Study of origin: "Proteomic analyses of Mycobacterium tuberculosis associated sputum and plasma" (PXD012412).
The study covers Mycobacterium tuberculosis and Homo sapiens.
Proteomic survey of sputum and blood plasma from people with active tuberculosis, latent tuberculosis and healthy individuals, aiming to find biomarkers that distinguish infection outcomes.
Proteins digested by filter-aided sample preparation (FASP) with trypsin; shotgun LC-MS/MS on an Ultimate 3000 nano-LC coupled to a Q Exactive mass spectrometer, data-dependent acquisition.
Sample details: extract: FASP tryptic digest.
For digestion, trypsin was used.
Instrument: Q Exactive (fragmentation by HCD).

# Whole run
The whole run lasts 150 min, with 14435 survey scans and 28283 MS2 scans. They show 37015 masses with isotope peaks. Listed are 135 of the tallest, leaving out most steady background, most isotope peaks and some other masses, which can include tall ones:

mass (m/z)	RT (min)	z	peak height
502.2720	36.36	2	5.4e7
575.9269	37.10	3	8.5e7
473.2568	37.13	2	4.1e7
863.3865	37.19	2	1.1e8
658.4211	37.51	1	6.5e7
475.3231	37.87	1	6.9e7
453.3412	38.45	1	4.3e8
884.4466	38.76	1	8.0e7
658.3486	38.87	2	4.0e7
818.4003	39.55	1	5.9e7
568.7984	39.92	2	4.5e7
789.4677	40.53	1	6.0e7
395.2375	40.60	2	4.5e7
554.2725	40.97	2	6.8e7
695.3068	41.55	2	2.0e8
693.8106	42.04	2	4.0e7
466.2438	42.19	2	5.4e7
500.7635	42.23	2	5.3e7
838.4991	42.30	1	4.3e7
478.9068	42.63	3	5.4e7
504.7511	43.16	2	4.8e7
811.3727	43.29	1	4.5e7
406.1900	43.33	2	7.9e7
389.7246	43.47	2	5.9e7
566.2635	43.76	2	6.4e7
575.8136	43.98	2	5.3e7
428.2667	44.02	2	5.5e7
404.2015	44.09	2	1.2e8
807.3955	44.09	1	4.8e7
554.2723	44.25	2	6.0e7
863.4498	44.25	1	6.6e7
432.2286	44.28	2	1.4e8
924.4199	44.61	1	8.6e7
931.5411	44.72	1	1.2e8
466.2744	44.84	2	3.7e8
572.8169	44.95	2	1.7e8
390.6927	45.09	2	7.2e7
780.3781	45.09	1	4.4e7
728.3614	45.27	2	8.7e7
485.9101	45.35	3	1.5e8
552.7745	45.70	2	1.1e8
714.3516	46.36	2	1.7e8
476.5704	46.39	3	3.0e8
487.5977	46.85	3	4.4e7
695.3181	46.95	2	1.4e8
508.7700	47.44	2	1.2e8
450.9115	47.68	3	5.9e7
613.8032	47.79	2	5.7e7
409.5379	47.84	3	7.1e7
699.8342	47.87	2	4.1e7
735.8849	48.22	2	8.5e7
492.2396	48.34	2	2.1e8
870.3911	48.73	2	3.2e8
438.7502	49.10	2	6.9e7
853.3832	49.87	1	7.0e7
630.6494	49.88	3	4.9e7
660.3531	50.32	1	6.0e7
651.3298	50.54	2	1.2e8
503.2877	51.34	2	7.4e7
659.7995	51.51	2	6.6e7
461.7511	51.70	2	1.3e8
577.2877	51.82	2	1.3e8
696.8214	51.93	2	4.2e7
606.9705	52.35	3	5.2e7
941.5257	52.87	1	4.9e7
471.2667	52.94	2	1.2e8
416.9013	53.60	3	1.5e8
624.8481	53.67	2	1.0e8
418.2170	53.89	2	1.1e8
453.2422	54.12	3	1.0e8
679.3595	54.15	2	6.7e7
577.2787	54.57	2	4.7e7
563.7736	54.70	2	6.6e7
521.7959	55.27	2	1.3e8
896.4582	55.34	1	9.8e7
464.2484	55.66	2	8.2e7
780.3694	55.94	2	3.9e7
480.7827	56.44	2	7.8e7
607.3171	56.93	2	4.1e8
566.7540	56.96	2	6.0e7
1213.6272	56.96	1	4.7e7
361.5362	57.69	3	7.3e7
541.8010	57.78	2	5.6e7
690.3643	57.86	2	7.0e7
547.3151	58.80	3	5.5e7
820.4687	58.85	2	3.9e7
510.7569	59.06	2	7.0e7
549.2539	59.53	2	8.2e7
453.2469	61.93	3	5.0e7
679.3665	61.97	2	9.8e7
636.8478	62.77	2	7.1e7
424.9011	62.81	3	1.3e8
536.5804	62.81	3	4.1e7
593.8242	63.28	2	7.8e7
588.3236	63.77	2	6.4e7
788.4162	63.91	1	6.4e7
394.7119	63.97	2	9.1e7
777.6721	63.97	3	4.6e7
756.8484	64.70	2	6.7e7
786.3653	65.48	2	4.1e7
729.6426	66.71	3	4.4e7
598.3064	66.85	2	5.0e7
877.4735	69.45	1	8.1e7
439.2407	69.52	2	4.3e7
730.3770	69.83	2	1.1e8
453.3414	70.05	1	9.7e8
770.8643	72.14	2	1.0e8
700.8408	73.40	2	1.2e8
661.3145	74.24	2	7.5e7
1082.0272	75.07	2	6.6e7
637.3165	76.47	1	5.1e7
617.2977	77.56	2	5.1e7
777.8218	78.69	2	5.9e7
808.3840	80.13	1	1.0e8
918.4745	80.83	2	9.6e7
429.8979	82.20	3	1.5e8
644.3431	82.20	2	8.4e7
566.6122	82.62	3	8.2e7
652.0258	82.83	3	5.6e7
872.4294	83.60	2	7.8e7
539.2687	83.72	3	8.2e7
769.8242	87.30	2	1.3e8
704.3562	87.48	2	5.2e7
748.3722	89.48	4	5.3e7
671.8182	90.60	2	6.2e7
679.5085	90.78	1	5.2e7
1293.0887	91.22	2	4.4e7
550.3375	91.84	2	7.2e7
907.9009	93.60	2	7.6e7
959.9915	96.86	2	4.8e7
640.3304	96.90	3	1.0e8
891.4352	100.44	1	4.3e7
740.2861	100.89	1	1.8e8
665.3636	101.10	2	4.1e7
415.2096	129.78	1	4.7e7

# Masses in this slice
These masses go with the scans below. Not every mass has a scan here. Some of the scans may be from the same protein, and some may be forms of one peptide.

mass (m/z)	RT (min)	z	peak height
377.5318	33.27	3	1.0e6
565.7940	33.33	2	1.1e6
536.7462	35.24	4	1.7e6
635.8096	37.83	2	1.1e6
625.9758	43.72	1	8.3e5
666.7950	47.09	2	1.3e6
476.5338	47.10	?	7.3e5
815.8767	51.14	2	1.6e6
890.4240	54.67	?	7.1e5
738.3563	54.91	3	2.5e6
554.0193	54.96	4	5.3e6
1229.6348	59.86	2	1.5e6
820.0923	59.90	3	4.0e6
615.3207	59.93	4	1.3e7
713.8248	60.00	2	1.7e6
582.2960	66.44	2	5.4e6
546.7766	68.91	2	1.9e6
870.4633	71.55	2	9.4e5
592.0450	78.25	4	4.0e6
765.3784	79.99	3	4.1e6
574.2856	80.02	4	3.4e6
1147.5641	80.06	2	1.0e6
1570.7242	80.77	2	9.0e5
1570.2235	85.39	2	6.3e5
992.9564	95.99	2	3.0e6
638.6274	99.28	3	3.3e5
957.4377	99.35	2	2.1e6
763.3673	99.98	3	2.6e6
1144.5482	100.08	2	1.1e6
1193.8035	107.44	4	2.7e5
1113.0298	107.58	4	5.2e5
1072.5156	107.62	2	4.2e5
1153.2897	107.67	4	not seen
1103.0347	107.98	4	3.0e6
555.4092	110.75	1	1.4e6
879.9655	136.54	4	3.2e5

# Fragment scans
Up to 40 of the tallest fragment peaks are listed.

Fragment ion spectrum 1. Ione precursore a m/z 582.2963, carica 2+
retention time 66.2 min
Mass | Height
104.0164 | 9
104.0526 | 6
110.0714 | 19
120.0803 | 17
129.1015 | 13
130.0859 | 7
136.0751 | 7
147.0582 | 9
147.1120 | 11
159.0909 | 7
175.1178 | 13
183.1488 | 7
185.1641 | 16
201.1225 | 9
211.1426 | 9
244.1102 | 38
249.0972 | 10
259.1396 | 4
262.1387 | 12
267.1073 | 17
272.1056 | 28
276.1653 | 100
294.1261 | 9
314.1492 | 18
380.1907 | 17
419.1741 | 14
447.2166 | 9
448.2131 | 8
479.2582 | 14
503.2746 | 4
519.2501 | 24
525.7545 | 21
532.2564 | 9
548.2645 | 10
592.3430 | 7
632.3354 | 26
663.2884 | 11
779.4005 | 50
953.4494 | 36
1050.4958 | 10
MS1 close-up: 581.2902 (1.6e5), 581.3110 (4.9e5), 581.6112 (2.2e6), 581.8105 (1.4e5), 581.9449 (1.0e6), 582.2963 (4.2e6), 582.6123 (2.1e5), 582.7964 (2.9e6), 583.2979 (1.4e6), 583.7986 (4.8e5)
Sequence: IPC[Propionamide]FLAGDTR
Probability: 0.75
Protein: Myeloperoxidase (MPO, P05164) (or a close relative), if the peptide is right
Peaks accounted for:
120.0803  imm F
175.1178  y(1)+
183.1488  a(2)+
211.1426  b(2)+
244.1102  internal PC[Propionamide]-CO
259.1396  y(2)-NH3+
272.1056  internal PC[Propionamide]
276.1653  y(2)+
419.1741  internal PC[Propionamide]F
448.2131  y(4)+
519.2501  y(5)+
525.7545  y(9)++
532.2564  b(4)+
632.3354  y(6)+
779.4005  y(7)+
953.4494  y(8)+
1050.4958  y(9)+

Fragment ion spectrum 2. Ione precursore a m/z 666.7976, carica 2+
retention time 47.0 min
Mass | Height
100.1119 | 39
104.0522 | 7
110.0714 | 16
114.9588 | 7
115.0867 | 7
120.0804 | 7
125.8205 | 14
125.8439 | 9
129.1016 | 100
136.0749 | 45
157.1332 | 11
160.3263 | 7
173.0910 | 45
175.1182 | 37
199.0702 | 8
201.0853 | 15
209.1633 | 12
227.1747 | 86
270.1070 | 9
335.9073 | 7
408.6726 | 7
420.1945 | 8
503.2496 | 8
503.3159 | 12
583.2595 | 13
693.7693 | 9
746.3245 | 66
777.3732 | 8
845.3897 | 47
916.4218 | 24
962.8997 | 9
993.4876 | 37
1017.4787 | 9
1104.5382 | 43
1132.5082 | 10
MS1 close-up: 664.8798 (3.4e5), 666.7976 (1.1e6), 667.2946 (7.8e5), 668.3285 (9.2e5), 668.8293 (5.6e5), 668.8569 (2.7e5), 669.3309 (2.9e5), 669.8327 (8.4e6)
Sequence: AEDTAVYYC[Propionamide]AR
Probability: 0.70
Protein: Immunoglobulin alpha-2 heavy chain (P0DOX2) (or a close relative), if the peptide is right
Peaks accounted for:
136.0749  imm Y
173.0910  a(2)+
175.1182  y(1)+
201.0853  b(2)+
420.1945  y(3)+
583.2595  y(4)+
746.3245  y(5)+
845.3897  y(6)+
916.4218  y(7)+
1017.4787  y(8)+
1132.5082  y(9)+

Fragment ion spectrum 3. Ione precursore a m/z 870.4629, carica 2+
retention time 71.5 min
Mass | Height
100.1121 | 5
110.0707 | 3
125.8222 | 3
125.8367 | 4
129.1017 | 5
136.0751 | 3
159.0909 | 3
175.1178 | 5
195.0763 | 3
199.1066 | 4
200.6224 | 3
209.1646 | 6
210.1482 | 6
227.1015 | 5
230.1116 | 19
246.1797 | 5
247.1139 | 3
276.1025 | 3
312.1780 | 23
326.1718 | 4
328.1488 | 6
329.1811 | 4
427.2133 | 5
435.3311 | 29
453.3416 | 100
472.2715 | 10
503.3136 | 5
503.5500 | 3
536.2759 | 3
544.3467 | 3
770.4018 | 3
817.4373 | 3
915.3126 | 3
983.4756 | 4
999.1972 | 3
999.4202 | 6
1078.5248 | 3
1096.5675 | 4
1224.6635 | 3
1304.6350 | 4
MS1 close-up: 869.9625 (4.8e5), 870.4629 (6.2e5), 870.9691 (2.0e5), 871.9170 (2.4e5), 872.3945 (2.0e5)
Sequence: TQVWKLENSLLDHR at M+1
Probability: 0.99
Protein: Carbonic anhydrase 6 (CA6, P23280)
Peaks accounted for:
110.0707  imm H
159.0909  imm W
175.1178  y(1)+
230.1116  b(2)+
312.1780  y(2)+
329.1811  b(3)+
983.4756  y(8)+
1096.5675  y(9)+
1224.6635  y(10)+

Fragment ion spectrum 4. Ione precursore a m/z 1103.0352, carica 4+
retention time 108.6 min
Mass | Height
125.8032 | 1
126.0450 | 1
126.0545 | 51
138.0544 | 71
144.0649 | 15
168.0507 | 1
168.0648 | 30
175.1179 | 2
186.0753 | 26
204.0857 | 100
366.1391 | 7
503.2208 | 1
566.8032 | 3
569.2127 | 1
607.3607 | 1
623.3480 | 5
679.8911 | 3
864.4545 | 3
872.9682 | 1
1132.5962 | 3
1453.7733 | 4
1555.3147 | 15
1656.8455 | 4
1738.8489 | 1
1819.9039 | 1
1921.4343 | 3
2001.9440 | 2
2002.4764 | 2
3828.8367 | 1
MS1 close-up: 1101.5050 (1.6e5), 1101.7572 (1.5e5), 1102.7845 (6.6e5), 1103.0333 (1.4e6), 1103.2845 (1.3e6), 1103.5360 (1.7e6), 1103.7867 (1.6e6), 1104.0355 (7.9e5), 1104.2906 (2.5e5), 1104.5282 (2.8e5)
Sequence: LSLHRPALEDLLLGSEAN[Glycan:HexNAc5Hex3]LTCTLTGLR at M+1
Probability: 0.90
Protein: Immunoglobulin alpha-2 heavy chain (P0DOX2) (or a close relative)
Peaks accounted for:
138.0544  oxonium HexNAc fragment
144.0649  oxonium HexNAc fragment
168.0648  oxonium HexNAc-2H2O
175.1179  y(1)+
186.0753  oxonium HexNAc-H2O
204.0857  oxonium HexNAc
366.1391  oxonium HexHexNAc
566.8032  b(10)++
607.3607  b(5)+
623.3480  b(11)++
679.8911  b(12)++
864.4545  y(8)+
872.9682  b(16)++
1132.5962  b(10)+
1453.7733  Y0++
1555.3147  Y1++
1656.8455  Y2++

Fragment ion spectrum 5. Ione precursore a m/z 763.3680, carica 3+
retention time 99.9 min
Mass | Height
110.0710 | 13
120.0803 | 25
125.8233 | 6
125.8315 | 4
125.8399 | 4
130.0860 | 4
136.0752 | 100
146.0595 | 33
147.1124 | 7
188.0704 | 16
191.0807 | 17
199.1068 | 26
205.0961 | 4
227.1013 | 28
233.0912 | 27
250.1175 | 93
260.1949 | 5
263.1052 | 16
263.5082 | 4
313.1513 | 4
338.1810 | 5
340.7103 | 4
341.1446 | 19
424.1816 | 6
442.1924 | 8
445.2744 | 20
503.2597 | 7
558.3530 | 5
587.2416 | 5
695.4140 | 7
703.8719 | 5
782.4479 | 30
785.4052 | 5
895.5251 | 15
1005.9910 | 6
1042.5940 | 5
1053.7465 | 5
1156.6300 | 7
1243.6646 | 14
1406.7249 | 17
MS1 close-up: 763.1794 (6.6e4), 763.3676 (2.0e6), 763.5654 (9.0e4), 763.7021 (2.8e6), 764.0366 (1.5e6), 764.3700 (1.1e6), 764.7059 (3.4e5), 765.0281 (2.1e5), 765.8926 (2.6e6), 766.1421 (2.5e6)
Sequence: NYPENTYYSNFISHLANIK
Probability: 0.99
Protein: Carbonic anhydrase 6 (CA6, P23280)
Peaks accounted for:
110.0710  imm H
120.0803  imm F
130.0860  y(1)-NH3+
136.0752  imm Y
147.1124  y(1)+
199.1068  internal PE-CO
227.1013  internal PE
250.1175  a(2)+
260.1949  y(2)+
338.1810  internal ISH
341.1446  internal PEN
442.1924  internal PENT
445.2744  y(4)+
558.3530  y(5)+
695.4140  y(6)+
703.8719  y(12)++
782.4479  y(7)+
785.4052  y(13)++
895.5251  y(8)+
1005.9910  y(17)++
1042.5940  y(9)+
1156.6300  y(10)+
1243.6646  y(11)+
1406.7249  y(12)+

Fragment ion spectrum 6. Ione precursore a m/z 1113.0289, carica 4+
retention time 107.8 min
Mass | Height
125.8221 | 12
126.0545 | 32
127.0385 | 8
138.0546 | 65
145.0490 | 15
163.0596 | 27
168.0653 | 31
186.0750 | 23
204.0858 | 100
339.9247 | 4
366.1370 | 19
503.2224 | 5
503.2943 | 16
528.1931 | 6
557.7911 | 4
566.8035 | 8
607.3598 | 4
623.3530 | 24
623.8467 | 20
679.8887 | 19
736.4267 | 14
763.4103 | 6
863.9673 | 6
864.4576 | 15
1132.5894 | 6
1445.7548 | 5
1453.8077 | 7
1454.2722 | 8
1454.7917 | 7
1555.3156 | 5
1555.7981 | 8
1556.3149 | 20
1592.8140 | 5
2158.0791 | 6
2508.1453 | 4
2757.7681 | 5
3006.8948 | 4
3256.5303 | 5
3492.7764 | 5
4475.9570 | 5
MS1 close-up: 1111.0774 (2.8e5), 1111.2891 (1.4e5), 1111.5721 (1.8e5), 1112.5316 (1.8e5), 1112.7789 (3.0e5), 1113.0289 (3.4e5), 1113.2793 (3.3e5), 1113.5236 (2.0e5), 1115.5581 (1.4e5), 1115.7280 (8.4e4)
Sequence: LSLHRPALEDLLLGSEAN[Glycan:HexNAc2Hex7]LTCTLTGLR at M+2
Probability: 0.90
Protein: Immunoglobulin alpha-2 heavy chain (P0DOX2) (or a close relative)
Peaks accounted for:
138.0546  oxonium HexNAc fragment
168.0653  oxonium HexNAc-2H2O
186.0750  oxonium HexNAc-H2O
204.0858  oxonium HexNAc
366.1370  oxonium HexHexNAc
528.1931  oxonium Hex2HexNAc
566.8035  b(10)++
607.3598  b(5)+
623.3530  b(11)++
679.8887  b(12)++
736.4267  b(13)++
763.4103  y(7)+
863.9673  b(16)-H2O++
864.4576  y(8)+
1132.5894  b(10)+
1453.8077  Y0++
1555.3156  Y1++

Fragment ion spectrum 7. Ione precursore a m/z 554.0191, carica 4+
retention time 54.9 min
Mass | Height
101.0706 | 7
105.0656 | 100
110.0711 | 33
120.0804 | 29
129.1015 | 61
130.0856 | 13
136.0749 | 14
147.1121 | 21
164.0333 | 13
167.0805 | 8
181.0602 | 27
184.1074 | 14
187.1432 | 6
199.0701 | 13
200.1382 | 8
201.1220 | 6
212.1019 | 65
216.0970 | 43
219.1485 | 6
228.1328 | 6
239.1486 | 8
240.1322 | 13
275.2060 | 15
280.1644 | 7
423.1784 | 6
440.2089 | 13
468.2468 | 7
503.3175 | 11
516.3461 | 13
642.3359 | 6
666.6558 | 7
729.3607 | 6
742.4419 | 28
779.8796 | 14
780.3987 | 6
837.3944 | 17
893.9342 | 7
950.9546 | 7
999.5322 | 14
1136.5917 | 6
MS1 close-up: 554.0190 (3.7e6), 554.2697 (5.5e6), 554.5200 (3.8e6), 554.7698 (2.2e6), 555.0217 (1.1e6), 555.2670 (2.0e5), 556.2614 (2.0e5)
Sequence: SQPNLDTCAFHEQPELQKK
Probability: 0.99
Protein: Cystatin-S (CST4, P01036) (or a close relative)
Peaks accounted for:
101.0706  imm Q
110.0711  imm H
120.0804  imm F
129.1015  y(1)-H2O+
130.0856  y(1)-NH3+
147.1121  y(1)+
184.1074  internal PN-CO
199.0701  b(2)-NH3+
200.1382  internal NL-CO
212.1019  internal PN
216.0970  b(2)+
228.1328  internal NL
275.2060  y(2)+
440.2089  internal PNLD
516.3461  y(4)+
642.3359  y(10)++
666.6558  y(17)+++
729.3607  y(12)++
742.4419  y(6)+
779.8796  y(13)++
837.3944  y(14)++
893.9342  y(15)++
950.9546  y(16)++
999.5322  y(8)+
1136.5917  y(9)+

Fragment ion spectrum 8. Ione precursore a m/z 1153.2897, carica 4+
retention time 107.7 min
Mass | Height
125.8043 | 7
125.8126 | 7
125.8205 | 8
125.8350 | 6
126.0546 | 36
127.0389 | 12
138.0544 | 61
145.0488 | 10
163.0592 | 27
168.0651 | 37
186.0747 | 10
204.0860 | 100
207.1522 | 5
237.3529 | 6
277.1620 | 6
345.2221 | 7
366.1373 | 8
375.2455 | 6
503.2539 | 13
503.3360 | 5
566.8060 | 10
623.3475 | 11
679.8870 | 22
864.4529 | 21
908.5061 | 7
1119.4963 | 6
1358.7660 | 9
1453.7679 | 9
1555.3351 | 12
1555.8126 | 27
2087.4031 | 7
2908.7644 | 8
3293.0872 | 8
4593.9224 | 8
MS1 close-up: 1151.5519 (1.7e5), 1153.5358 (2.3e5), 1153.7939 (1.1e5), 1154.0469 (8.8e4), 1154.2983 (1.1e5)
Sequence: LSLHRPALEDLLLGSEAN[Glycan:HexNAc2Hex8]LTCTLTGLR at M+1
Probability: 0.90
Protein: Immunoglobulin alpha-2 heavy chain (P0DOX2) (or a close relative)
Peaks accounted for:
138.0544  oxonium HexNAc fragment
168.0651  oxonium HexNAc-2H2O
186.0747  oxonium HexNAc-H2O
204.0860  oxonium HexNAc
345.2221  y(3)+
366.1373  oxonium HexHexNAc
566.8060  b(10)++
623.3475  b(11)++
679.8870  b(12)++
864.4529  y(8)+
908.5061  b(17)++
1358.7660  b(12)+
1453.7679  Y0++
1555.3351  Y1++

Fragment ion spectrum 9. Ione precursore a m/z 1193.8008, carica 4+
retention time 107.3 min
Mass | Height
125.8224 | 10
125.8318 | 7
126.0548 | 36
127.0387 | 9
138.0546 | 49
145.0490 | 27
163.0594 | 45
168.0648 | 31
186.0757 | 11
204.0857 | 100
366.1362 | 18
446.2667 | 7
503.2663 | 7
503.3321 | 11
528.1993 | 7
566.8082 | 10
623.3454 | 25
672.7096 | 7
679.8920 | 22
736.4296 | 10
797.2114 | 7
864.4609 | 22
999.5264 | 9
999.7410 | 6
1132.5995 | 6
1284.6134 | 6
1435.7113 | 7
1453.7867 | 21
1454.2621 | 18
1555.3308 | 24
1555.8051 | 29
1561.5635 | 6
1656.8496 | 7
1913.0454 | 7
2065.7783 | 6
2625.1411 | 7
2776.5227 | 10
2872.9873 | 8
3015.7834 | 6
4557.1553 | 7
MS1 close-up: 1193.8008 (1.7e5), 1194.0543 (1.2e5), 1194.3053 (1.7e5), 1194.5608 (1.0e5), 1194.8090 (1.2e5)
Sequence: LSLHRPALEDLLLGSEAN[Glycan:HexNAc2Hex9]LTCTLTGLR at M+1
Probability: 0.90
Protein: Immunoglobulin alpha-2 heavy chain (P0DOX2) (or a close relative)
Peaks accounted for:
138.0546  oxonium HexNAc fragment
168.0648  oxonium HexNAc-2H2O
186.0757  oxonium HexNAc-H2O
204.0857  oxonium HexNAc
366.1362  oxonium HexHexNAc
446.2667  y(4)+
528.1993  oxonium Hex2HexNAc
566.8082  b(10)++
623.3454  b(11)++
679.8920  b(12)++
736.4296  b(13)++
864.4609  y(8)+
1132.5995  b(10)+
1435.7113  y(14)+
1453.7867  Y0++
1555.3308  Y1++
1656.8496  Y2++
1913.0454  b(18)-NH3+

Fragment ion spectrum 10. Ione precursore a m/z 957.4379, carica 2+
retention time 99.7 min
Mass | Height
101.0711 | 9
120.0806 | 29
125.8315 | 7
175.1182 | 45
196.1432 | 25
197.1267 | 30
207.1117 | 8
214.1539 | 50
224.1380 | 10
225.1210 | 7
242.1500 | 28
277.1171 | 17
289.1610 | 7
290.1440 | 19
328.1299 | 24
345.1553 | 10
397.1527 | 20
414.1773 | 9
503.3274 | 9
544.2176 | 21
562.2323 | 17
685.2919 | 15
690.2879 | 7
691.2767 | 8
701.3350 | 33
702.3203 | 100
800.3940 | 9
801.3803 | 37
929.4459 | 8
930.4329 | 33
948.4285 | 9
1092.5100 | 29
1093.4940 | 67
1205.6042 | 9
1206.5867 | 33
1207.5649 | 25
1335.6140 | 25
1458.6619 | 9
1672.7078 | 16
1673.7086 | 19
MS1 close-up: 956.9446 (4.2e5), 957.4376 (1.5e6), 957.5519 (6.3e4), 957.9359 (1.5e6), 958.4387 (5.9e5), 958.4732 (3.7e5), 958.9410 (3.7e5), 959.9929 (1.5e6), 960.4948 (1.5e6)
Sequence: QLCSFEIYEVPWEDR
Probability: 0.99
Protein: Cystatin-S (CST4, P01036)
Peaks accounted for:
101.0711  a(1)+
120.0806  imm F
175.1182  y(1)+
197.1267  internal VP
214.1539  a(2)+
224.1380  b(2)-H2O+
225.1210  b(2)-NH3+
242.1500  b(2)+
277.1171  internal FE
290.1440  y(2)+
328.1299  b(3)-NH3+
345.1553  b(3)+
414.1773  b(4)-H2O+
562.2323  b(5)-NH3+
685.2919  y(5)-NH3+
690.2879  b(6)-H2O+
691.2767  b(6)-NH3+
702.3203  y(5)+
801.3803  y(6)+
930.4329  y(7)+
948.4285  p-H2O++
1093.4940  y(8)+
1206.5867  y(9)+
1335.6140  y(10)+
1672.7078  y(13)+
1673.7086  y(13)+ isotope

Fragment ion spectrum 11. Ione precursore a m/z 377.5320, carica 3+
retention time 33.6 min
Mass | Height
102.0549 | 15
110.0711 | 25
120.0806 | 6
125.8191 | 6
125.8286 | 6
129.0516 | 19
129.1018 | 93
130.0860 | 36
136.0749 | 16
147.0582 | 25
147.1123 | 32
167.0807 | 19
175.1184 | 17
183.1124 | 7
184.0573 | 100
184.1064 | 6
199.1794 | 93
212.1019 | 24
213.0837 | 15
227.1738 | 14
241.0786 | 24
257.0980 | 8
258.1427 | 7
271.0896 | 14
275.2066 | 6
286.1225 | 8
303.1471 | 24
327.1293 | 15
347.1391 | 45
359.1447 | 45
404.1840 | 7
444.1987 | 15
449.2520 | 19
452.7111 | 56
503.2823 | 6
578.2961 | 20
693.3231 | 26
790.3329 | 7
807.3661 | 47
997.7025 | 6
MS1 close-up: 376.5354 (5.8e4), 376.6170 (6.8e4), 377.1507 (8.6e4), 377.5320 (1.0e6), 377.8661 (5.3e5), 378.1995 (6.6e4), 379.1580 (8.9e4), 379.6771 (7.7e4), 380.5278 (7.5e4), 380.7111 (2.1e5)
Sequence: ILPNDEC[Propionamide]KK
Probability: 0.90
Protein: Kallikrein-1 (KLK1, P06870)
Peaks accounted for:
102.0549  imm E
129.1018  y(1)-H2O+
130.0860  y(1)-NH3+
147.1123  y(1)+
199.1794  a(2)+
227.1738  b(2)+
275.2066  y(2)+
327.1293  internal PND
404.1840  y(6)++
444.1987  y(7)-NH3++
449.2520  y(3)+
452.7111  y(7)++
578.2961  y(4)+
693.3231  y(5)+
790.3329  y(6)-NH3+
807.3661  y(6)+

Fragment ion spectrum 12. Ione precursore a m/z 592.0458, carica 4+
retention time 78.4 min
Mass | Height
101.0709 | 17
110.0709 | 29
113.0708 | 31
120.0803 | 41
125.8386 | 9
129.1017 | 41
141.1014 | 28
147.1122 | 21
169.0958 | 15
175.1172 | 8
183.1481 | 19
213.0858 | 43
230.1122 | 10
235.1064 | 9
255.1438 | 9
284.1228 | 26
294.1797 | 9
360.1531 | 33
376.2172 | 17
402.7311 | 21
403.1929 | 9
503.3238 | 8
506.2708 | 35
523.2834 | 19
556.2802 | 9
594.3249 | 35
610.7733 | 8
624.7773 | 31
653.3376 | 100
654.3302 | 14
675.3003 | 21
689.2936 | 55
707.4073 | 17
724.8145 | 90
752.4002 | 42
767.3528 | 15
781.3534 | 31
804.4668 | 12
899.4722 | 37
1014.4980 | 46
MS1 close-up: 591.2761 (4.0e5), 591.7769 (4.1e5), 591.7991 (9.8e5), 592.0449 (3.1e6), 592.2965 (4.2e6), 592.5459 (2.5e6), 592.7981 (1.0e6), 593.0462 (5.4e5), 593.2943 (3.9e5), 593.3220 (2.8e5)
Sequence: KGETFSC[Propionamide]MVGHEALPLAFTQK
Probability: 0.35
Protein: Immunoglobulin alpha-2 heavy chain (P0DOX2) (or a close relative), if the peptide is right
Peaks accounted for:
101.0709  imm Q
110.0709  imm H
120.0803  imm F
129.1017  y(1)-H2O+
147.1122  y(1)+
169.0958  b(2)-NH3+
230.1122  internal TQ
235.1064  internal FS
376.2172  y(3)+
402.7311  y(7)++
523.2834  y(4)+
594.3249  y(5)+
624.7773  b(11)++
689.2936  b(12)++
707.4073  y(6)+
724.8145  b(13)++
781.3534  b(14)++
804.4668  y(7)+

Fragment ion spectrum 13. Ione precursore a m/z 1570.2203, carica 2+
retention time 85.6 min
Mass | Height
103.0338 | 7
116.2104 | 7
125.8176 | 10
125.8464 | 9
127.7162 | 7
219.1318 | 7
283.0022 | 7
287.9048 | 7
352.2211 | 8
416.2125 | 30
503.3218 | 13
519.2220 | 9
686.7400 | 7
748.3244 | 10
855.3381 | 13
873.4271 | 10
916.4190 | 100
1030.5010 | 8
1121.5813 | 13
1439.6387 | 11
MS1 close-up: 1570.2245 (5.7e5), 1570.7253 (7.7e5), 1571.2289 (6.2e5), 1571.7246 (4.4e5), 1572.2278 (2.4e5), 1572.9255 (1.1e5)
Sequence: NFPPSQDASGDLYTTSSQLTLPATQCPDGK
Probability: 0.60
Protein: Immunoglobulin alpha-2 heavy chain (P0DOX2) (or a close relative), if the peptide is right
Peaks accounted for:
416.2125  y(4)+
519.2220  y(5)+
748.3244  y(7)+
916.4190  y(9)+

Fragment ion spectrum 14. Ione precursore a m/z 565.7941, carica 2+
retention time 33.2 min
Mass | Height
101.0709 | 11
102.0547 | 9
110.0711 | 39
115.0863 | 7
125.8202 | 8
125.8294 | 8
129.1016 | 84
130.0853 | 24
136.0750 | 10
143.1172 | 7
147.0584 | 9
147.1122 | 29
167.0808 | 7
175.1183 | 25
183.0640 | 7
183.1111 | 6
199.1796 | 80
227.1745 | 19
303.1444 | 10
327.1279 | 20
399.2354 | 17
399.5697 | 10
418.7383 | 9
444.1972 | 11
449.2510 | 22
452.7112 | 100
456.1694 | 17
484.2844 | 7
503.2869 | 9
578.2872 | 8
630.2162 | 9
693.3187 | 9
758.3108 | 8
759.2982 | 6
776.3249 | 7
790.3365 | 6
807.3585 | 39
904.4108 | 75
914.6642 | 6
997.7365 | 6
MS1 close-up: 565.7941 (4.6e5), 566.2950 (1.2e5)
Same neutral mass as scan 11, in a different charge state and at about the same time. The peaks in common include scan 11's b(2)+, y(1)+, y(3)+, y(4)+, y(5)+, y(6)+ and y(7)++.
Sequence: ILPNDEC[Propionamide]KK
Probability: 0.70
Protein: Kallikrein-1 (KLK1, P06870), if the peptide is right
Peaks accounted for:
102.0547  imm E
129.1016  y(1)-H2O+
130.0853  y(1)-NH3+
147.1122  y(1)+
199.1796  a(2)+
227.1745  b(2)+
303.1444  internal C[Propionamide]K
327.1279  internal PND
444.1972  y(7)-NH3++
449.2510  y(3)+
452.7112  y(7)++
456.1694  internal PNDE
578.2872  y(4)+
630.2162  internal PNDEC[Propionamide]
693.3187  y(5)+
758.3108  internal PNDEC[Propionamide]K
790.3365  y(6)-NH3+
807.3585  y(6)+
904.4108  y(7)+

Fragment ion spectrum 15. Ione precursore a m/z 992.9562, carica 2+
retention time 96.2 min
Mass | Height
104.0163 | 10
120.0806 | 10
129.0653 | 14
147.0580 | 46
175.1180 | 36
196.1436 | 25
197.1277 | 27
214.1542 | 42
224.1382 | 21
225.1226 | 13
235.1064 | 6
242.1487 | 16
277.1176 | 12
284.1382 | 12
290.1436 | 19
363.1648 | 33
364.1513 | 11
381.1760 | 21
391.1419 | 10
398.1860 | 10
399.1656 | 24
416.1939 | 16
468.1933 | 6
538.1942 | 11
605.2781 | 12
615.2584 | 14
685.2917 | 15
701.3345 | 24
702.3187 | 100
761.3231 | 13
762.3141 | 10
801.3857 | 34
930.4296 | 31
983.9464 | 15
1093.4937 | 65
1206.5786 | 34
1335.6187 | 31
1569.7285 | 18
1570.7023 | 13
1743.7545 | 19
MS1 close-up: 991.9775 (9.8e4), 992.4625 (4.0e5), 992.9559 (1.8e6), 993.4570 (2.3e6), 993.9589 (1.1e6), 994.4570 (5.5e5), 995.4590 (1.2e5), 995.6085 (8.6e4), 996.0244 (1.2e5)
Relative to scan 10, this peptide measures about 71.04 Da heavier. The peaks in common include scan 10's y(1)+, y(2)+, y(5)+, y(6)+, y(7)+, y(8)+, y(9)+ and y(10)+. Shifted by that mass: that scan's b(3)+ to 416.1939, y(13)+ to 1743.7545.
Sequence: QLC[Propionamide]SFEIYEVPWEDR
Probability: 0.90
Protein: Cystatin-S (CST4, P01036)
Peaks accounted for:
120.0806  imm F
175.1180  y(1)+
197.1277  internal VP
214.1542  a(2)+
224.1382  b(2)-H2O+
225.1226  b(2)-NH3+
235.1064  internal SF
242.1487  b(2)+
277.1176  internal FE
284.1382  internal PW
290.1436  y(2)+
364.1513  internal SFE
398.1860  b(3)-H2O+
399.1656  b(3)-NH3+
416.1939  b(3)+
538.1942  internal C[Propionamide]SFE
685.2917  y(5)-NH3+
702.3187  y(5)+
761.3231  b(6)-H2O+
762.3141  b(6)-NH3+
801.3857  y(6)+
930.4296  y(7)+
983.9464  p-H2O++
1093.4937  y(8)+
1206.5786  y(9)+
1335.6187  y(10)+
1569.7285  y(12)+
1743.7545  y(13)+

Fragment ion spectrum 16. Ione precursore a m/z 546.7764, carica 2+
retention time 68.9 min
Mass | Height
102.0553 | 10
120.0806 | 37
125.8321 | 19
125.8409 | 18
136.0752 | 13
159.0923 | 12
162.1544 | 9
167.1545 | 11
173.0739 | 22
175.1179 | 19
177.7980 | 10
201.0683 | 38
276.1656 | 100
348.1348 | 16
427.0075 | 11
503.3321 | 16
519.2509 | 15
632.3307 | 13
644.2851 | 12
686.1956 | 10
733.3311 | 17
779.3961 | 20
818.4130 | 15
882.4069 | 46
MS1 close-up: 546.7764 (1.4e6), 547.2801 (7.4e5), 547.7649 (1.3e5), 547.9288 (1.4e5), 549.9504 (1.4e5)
Sequence: IPCFLAGDTR
Probability: 0.99
Protein: Myeloperoxidase (MPO, P05164) (or a close relative)
Peaks accounted for:
120.0806  imm F
173.0739  internal PC-CO
175.1179  y(1)+
201.0683  internal PC
276.1656  y(2)+
348.1348  internal PCF
519.2509  y(5)+
632.3307  y(6)+
779.3961  y(7)+
882.4069  y(8)+

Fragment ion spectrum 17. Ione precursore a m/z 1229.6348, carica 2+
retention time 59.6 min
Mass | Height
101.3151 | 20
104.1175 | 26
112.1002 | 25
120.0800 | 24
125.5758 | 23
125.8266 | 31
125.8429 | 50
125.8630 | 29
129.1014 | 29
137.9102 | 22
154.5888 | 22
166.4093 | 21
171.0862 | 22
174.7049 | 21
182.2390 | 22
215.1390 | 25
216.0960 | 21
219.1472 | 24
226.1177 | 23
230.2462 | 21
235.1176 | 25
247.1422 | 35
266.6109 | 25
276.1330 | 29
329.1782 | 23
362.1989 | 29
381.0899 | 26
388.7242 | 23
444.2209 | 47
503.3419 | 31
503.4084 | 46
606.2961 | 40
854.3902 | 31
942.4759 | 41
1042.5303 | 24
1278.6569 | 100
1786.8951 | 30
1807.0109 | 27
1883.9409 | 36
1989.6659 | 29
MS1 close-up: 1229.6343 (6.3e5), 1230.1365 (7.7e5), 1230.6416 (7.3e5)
Sequence: VFQSLPHENKPLTLSNYQTNK
Probability: 0.90
Protein: Cystatin-B (CSTB, P04080)
Peaks accounted for:
120.0800  imm F
129.1014  y(1)-H2O+
219.1472  a(2)+
247.1422  b(2)+
329.1782  internal QSL
362.1989  y(3)+
444.2209  b(4)-H2O+
606.2961  internal PHENK
854.3902  y(7)+
942.4759  y(16)++
1042.5303  y(18)++
1278.6569  y(11)+
1786.8951  y(15)+
1883.9409  y(16)+

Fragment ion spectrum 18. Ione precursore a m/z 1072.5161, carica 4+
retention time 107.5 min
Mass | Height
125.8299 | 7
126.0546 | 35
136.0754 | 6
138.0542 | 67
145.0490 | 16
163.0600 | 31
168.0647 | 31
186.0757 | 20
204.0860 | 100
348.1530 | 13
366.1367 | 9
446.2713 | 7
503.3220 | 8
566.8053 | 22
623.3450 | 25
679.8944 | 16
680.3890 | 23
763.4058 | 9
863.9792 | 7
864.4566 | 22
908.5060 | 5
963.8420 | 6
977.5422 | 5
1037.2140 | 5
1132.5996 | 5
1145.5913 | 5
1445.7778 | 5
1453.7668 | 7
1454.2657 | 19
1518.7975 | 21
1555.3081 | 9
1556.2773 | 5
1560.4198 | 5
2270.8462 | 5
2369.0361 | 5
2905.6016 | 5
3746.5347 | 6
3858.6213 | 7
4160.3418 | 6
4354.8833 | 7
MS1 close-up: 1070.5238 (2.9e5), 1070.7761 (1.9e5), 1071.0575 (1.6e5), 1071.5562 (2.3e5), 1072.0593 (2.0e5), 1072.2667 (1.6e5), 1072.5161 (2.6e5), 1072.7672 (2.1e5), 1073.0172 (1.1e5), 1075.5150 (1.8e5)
Sequence: LSLHRPALEDLLLGSEAN[Glycan:HexNAc2Hex6]LTCTLTGLR at M+2
Probability: 0.90
Protein: Immunoglobulin alpha-2 heavy chain (P0DOX2) (or a close relative)
Peaks accounted for:
138.0542  oxonium HexNAc fragment
168.0647  oxonium HexNAc-2H2O
186.0757  oxonium HexNAc-H2O
204.0860  oxonium HexNAc
366.1367  oxonium HexHexNAc
446.2713  y(4)+
566.8053  b(10)++
623.3450  b(11)++
679.8944  b(12)++
763.4058  y(7)+
863.9792  b(16)-H2O++
864.4566  y(8)+
908.5060  b(17)++
977.5422  y(9)+
1037.2140  Y1+++
1132.5996  b(10)+
1145.5913  y(11)-NH3+
1453.7668  Y0++
1454.2657  Y0++ isotope
1555.3081  Y1++

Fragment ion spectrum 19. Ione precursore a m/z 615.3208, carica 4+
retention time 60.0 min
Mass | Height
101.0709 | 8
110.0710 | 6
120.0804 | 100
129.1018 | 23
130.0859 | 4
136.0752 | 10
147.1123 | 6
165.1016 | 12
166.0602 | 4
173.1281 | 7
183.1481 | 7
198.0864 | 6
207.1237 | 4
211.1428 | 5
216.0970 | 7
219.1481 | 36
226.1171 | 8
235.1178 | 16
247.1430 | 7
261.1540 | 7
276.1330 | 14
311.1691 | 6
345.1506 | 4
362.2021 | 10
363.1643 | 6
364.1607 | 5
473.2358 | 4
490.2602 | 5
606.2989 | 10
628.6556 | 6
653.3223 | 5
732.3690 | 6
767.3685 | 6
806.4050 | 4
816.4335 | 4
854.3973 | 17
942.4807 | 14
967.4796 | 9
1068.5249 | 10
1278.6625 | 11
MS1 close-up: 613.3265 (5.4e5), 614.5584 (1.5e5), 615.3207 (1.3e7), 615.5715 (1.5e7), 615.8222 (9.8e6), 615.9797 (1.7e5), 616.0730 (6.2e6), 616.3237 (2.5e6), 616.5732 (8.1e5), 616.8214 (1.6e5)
Same neutral mass as scan 17, at another charge and at about the same time. Shared peaks include scan 17's b(2)+, y(3)+, y(7)+, y(11)+ and y(16)++.
Sequence: VFQSLPHENKPLTLSNYQTNK
Probability: 0.99
Protein: Cystatin-B (CSTB, P04080)
Peaks accounted for:
101.0709  imm Q
110.0710  imm H
120.0804  imm F
129.1018  y(1)-H2O+
130.0859  y(1)-NH3+
136.0752  imm Y
147.1123  y(1)+
183.1481  internal LP-CO
198.0864  internal QS-H2O
207.1237  internal PH-CO
211.1428  internal LP
216.0970  internal QS
219.1481  a(2)+
235.1178  internal PH
247.1430  b(2)+
261.1540  y(2)+
276.1330  internal FQ
362.2021  y(3)+
363.1643  internal FQS
364.1607  internal PHE
473.2358  y(4)-NH3+
490.2602  y(4)+
606.2989  internal PHENK
628.6556  y(16)+++
653.3223  y(5)+
767.3685  y(6)+
854.3973  y(7)+
942.4807  y(16)++
967.4796  y(8)+
1068.5249  y(9)+
1278.6625  y(11)+

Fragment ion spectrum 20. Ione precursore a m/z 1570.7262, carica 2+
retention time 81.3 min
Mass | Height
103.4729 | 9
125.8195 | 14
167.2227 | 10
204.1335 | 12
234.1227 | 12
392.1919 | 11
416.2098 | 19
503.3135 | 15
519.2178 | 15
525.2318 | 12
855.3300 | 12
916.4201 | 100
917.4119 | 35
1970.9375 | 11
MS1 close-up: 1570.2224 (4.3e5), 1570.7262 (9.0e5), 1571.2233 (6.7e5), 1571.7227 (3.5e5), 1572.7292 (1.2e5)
Sequence: NFPPSQDASGDLYTTSSQLTLPATQCPDGK at M+1
Probability: 0.60
Protein: Immunoglobulin alpha-2 heavy chain (P0DOX2) (or a close relative), if the peptide is right
Peaks accounted for:
204.1335  y(2)+
234.1227  a(2)+
416.2098  y(4)+
519.2178  y(5)+
525.2318  internal PPSQD
916.4201  y(9)+

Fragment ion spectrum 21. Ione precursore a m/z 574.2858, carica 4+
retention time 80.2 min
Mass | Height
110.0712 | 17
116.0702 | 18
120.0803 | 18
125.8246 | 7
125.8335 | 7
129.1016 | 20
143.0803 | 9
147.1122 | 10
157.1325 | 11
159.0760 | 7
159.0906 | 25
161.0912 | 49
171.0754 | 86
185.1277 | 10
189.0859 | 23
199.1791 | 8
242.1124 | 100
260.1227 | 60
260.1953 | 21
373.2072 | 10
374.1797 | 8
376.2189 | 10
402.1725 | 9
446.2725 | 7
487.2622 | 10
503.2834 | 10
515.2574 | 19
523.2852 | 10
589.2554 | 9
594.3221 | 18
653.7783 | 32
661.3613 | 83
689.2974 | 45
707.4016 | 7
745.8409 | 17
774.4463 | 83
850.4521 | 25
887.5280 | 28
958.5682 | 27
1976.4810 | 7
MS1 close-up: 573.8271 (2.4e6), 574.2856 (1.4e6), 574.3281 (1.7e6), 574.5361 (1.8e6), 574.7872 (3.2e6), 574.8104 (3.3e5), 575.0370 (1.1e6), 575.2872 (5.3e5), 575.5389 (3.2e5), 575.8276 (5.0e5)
Sequence: KGETFSCMVGHEALPLAFTQK
Probability: 0.90
Protein: Immunoglobulin alpha-2 heavy chain (P0DOX2) (or a close relative)
Peaks accounted for:
110.0712  imm H
120.0803  imm F
129.1016  y(1)-H2O+
147.1122  y(1)+
376.2189  y(3)+
523.2852  y(4)+
589.2554  b(11)++
594.3221  y(5)+
653.7783  b(12)++
689.2974  b(13)++
707.4016  y(6)+
745.8409  b(14)++

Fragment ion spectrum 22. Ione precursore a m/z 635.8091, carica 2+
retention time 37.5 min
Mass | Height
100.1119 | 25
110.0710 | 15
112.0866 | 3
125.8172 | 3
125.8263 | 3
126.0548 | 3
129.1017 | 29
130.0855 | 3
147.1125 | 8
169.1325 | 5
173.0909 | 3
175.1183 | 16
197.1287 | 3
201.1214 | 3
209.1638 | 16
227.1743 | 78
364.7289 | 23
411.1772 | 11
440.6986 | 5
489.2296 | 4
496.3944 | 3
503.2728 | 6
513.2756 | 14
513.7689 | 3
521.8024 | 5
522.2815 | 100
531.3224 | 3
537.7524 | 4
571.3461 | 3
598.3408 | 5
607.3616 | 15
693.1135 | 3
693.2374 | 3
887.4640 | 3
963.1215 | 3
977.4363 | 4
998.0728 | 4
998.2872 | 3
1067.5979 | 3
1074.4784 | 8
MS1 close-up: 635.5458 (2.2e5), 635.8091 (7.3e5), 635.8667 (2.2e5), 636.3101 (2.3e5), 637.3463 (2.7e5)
Sequence: VPPPPPC[Propionamide]CHPR
Probability: 0.35
Protein: Immunoglobulin alpha-2 heavy chain (P0DOX2) (or a close relative), if the peptide is right
Peaks accounted for:
110.0710  imm H
112.0866  imm R-NH3
169.1325  a(2)+
175.1183  y(1)+
197.1287  b(2)+
440.6986  y(7)++
489.2296  y(8)++
537.7524  y(9)++
977.4363  y(8)+
1074.4784  y(9)+

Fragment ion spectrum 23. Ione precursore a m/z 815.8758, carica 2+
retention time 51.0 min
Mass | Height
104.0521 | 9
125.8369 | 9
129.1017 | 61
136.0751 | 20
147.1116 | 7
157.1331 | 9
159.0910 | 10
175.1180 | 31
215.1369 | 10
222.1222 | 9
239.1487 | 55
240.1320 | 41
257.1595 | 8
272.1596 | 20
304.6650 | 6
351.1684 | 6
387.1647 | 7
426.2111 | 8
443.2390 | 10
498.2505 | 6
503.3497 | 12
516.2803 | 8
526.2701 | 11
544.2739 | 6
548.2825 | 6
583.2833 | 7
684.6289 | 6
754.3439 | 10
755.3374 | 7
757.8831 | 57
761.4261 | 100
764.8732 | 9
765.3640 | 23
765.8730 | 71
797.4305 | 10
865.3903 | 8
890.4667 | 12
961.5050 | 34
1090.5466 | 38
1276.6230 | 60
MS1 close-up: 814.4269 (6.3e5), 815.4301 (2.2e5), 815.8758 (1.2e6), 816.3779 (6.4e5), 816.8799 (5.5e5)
Sequence: not identified

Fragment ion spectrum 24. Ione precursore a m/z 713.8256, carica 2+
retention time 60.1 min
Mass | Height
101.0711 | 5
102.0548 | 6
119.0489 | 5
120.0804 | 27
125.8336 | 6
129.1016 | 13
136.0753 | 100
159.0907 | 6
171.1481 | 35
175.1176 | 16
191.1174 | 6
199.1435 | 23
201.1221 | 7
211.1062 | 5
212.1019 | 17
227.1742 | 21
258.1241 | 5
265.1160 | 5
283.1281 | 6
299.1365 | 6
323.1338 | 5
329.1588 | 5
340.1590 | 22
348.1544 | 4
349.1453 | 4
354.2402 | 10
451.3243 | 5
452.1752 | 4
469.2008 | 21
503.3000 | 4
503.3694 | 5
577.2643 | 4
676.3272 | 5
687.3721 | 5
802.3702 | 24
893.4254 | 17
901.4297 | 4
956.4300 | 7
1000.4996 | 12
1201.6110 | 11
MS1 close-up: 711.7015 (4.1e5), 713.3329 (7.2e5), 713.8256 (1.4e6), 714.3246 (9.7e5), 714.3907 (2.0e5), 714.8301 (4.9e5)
Sequence: VVESNFPNQEYT
Probability: 0.65
Protein: Carbonic anhydrase 6 (CA6, P23280), if the peptide is right
Peaks accounted for:
101.0711  imm Q
102.0548  y(1)-H2O+
120.0804  imm F
136.0753  imm Y
171.1481  a(2)+
199.1435  b(2)+
212.1019  internal PN
265.1160  y(2)-H2O+
283.1281  y(2)+
340.1590  internal PNQ
469.2008  internal PNQE
676.3272  b(6)+

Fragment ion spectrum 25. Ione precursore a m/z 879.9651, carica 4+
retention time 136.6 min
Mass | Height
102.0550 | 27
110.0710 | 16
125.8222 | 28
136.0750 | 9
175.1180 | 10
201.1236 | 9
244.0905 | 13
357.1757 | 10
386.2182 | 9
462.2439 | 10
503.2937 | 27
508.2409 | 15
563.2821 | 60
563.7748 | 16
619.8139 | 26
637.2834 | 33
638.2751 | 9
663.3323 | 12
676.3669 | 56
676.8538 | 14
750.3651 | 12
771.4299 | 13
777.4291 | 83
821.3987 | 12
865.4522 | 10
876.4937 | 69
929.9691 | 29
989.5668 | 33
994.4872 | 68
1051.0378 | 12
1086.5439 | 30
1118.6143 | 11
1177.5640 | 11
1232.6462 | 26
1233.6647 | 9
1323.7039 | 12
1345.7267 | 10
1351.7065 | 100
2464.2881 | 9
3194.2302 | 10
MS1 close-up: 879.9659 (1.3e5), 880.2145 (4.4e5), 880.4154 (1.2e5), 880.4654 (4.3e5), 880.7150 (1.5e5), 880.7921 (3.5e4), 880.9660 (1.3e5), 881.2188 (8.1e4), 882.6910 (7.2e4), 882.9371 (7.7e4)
Sequence: SGNTFRPEVHLLPPPSEELALNELVTLTCLAR
Probability: 0.99
Protein: Immunoglobulin alpha-2 heavy chain (P0DOX2) (or a close relative)
Peaks accounted for:
102.0550  imm E
110.0710  imm H
175.1180  y(1)+
201.1236  internal VT
244.0905  internal NE
357.1757  internal LNE
462.2439  y(4)+
508.2409  internal PPPSE
563.2821  b(10)++
619.8139  b(11)++
637.2834  internal PPPSEE
663.3323  b(6)+
676.3669  b(12)++
777.4291  y(7)+
865.4522  b(16)++
876.4937  y(8)+
929.9691  b(17)++
989.5668  y(9)+
994.4872  b(18)++
1051.0378  b(19)++
1086.5439  b(20)++
1118.6143  y(10)+
1232.6462  y(11)+
1323.7039  a(12)+
1345.7267  y(12)+
1351.7065  b(12)+

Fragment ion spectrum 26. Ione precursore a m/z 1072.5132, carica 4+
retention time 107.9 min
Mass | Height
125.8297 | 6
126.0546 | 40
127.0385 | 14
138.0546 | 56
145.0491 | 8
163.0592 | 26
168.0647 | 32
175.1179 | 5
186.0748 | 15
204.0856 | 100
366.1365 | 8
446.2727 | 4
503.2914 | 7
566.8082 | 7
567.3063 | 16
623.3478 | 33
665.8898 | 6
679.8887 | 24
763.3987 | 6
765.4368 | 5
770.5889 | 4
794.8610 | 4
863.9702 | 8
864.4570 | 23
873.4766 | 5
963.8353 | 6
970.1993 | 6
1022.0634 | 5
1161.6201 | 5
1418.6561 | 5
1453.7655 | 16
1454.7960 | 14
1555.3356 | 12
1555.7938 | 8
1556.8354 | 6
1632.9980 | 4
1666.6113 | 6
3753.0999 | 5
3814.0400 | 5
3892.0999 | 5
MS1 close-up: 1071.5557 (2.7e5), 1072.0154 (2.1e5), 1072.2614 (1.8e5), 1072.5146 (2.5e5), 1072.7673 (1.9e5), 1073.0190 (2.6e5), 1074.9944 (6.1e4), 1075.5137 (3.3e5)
Sequence: LSLHRPALEDLLLGSEAN[Glycan:HexNAc2Hex6]LTCTLTGLR at M+2
Probability: 0.90
Protein: Immunoglobulin alpha-2 heavy chain (P0DOX2) (or a close relative)
Peaks accounted for:
138.0546  oxonium HexNAc fragment
168.0647  oxonium HexNAc-2H2O
175.1179  y(1)+
186.0748  oxonium HexNAc-H2O
204.0856  oxonium HexNAc
366.1365  oxonium HexHexNAc
446.2727  y(4)+
566.8082  b(10)++
567.3063  b(10)++ isotope
623.3478  b(11)++
679.8887  b(12)++
763.3987  y(7)+
863.9702  b(16)-H2O++
864.4570  y(8)+
1022.0634  b(19)++
1453.7655  Y0++
1555.3356  Y1++

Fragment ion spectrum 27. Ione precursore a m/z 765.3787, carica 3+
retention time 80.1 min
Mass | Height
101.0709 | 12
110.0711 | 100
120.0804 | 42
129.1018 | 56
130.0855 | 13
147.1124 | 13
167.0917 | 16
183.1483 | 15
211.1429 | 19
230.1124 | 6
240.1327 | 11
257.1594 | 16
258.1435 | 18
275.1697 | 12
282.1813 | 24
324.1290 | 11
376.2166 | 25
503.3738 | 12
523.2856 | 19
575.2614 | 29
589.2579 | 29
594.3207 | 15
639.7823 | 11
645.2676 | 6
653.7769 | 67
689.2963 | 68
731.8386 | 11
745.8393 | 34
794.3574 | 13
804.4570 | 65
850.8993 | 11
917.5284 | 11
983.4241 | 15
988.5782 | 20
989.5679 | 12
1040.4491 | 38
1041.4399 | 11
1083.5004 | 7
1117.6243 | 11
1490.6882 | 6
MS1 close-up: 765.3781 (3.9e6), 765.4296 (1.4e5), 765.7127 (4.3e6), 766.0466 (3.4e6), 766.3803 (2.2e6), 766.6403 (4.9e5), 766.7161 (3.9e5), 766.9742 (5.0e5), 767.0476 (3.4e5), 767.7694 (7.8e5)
The same neutral mass as scan 21, in a different charge state and at about the same time. The peaks in common include that scan's b(11)++, b(12)++, b(13)++, b(14)++, y(1)+, y(3)+, y(4)+ and y(5)+.
Sequence: KGETFSCMVGHEALPLAFTQK
Probability: 0.99
Protein: Immunoglobulin alpha-2 heavy chain (P0DOX2) (or a close relative)
Peaks accounted for:
101.0709  imm Q
110.0711  imm H
120.0804  imm F
129.1018  y(1)-H2O+
130.0855  y(1)-NH3+
147.1124  y(1)+
183.1483  internal LP-CO
211.1429  internal LP
230.1124  internal TQ
257.1594  y(2)-H2O+
258.1435  y(2)-NH3+
275.1697  y(2)+
282.1813  internal ALP
324.1290  internal GHE
376.2166  y(3)+
523.2856  y(4)+
589.2579  b(11)++
594.3207  y(5)+
645.2676  b(12)-NH3++
653.7769  b(12)++
689.2963  b(13)++
745.8393  b(14)++
794.3574  b(15)++
804.4570  y(7)+
850.8993  b(16)++
983.4241  b(9)+
988.5782  y(9)+
1040.4491  b(10)+
1117.6243  y(10)+

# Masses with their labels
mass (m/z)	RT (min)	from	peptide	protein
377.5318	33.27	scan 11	ILPNDEC[Propionamide]KK	KLK1
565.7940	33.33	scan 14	ILPNDEC[Propionamide]KK (uncertain)	KLK1, if the peptide is right
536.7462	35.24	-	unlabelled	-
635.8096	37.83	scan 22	VPPPPPC[Propionamide]CHPR (only a guess)	Immunoglobulin alpha-2 heavy chain (P0DOX2) (or a close relative), if the peptide is right
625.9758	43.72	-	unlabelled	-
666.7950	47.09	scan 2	AEDTAVYYC[Propionamide]AR (uncertain)	Immunoglobulin alpha-2 heavy chain (P0DOX2) (or a close relative), if the peptide is right
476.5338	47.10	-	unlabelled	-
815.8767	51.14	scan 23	unlabelled	-
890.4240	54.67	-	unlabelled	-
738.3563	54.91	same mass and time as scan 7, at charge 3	SQPNLDTCAFHEQPELQKK	CST4 (or a close relative)
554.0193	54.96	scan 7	SQPNLDTCAFHEQPELQKK	CST4 (or a close relative)
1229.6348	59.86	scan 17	VFQSLPHENKPLTLSNYQTNK	CSTB
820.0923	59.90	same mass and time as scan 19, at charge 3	VFQSLPHENKPLTLSNYQTNK	CSTB
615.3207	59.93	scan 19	VFQSLPHENKPLTLSNYQTNK	CSTB
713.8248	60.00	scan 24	VVESNFPNQEYT (uncertain)	CA6, if the peptide is right
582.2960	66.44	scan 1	IPC[Propionamide]FLAGDTR (uncertain)	MPO (or a close relative), if the peptide is right
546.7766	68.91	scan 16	IPCFLAGDTR	MPO (or a close relative)
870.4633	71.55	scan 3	TQVWKLENSLLDHR at M+1	CA6
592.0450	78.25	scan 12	KGETFSC[Propionamide]MVGHEALPLAFTQK (only a guess)	Immunoglobulin alpha-2 heavy chain (P0DOX2) (or a close relative), if the peptide is right
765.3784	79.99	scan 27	KGETFSCMVGHEALPLAFTQK	Immunoglobulin alpha-2 heavy chain (P0DOX2) (or a close relative)
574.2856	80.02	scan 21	KGETFSCMVGHEALPLAFTQK	Immunoglobulin alpha-2 heavy chain (P0DOX2) (or a close relative)
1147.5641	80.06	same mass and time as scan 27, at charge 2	KGETFSCMVGHEALPLAFTQK	Immunoglobulin alpha-2 heavy chain (P0DOX2) (or a close relative)
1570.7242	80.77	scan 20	NFPPSQDASGDLYTTSSQLTLPATQCPDGK at M+1 (uncertain)	Immunoglobulin alpha-2 heavy chain (P0DOX2) (or a close relative), if the peptide is right
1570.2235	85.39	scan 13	NFPPSQDASGDLYTTSSQLTLPATQCPDGK (uncertain)	Immunoglobulin alpha-2 heavy chain (P0DOX2) (or a close relative), if the peptide is right
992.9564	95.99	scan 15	QLC[Propionamide]SFEIYEVPWEDR	CST4
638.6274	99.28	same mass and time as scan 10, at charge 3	QLCSFEIYEVPWEDR	CST4
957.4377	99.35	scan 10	QLCSFEIYEVPWEDR	CST4
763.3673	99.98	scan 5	NYPENTYYSNFISHLANIK	CA6
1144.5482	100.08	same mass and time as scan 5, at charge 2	NYPENTYYSNFISHLANIK	CA6
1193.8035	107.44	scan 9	LSLHRPALEDLLLGSEAN[Glycan:HexNAc2Hex9]LTCTLTGLR at M+1	Immunoglobulin alpha-2 heavy chain (P0DOX2) (or a close relative)
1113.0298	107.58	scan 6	LSLHRPALEDLLLGSEAN[Glycan:HexNAc2Hex7]LTCTLTGLR at M+2	Immunoglobulin alpha-2 heavy chain (P0DOX2) (or a close relative)
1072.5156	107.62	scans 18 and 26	LSLHRPALEDLLLGSEAN[Glycan:HexNAc2Hex6]LTCTLTGLR at M+2	Immunoglobulin alpha-2 heavy chain (P0DOX2) (or a close relative)
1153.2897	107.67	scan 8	LSLHRPALEDLLLGSEAN[Glycan:HexNAc2Hex8]LTCTLTGLR at M+1	Immunoglobulin alpha-2 heavy chain (P0DOX2) (or a close relative)
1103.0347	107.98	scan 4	LSLHRPALEDLLLGSEAN[Glycan:HexNAc5Hex3]LTCTLTGLR at M+1	Immunoglobulin alpha-2 heavy chain (P0DOX2) (or a close relative)
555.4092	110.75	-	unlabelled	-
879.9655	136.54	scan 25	SGNTFRPEVHLLPPPSEELALNELVTLTCLAR	Immunoglobulin alpha-2 heavy chain (P0DOX2) (or a close relative)

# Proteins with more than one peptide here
- Scans 3 and 5: 2 peptides of Carbonic anhydrase 6 (CA6, P23280). These scans cover residues 170-188 and 242-255 of its 308 residues. Scan 24 may belong here too.
- Scans 4, 6, 8, 9, 18, 21, 25, 26 and 27: 3 peptides of Immunoglobulin alpha-2 heavy chain (P0DOX2). These scans cover residues 229-255, 324-355 and 409-429 of its 455 residues. Each could also come from a close relative. Scans 2, 12, 13, 20 and 22 may belong here too.
- Scans 7, 10 and 15: 2 peptides of Cystatin-S (CST4, P01036). These scans cover residues 97-130 of its 141 residues. 1 of the peptides could also come from a close relative.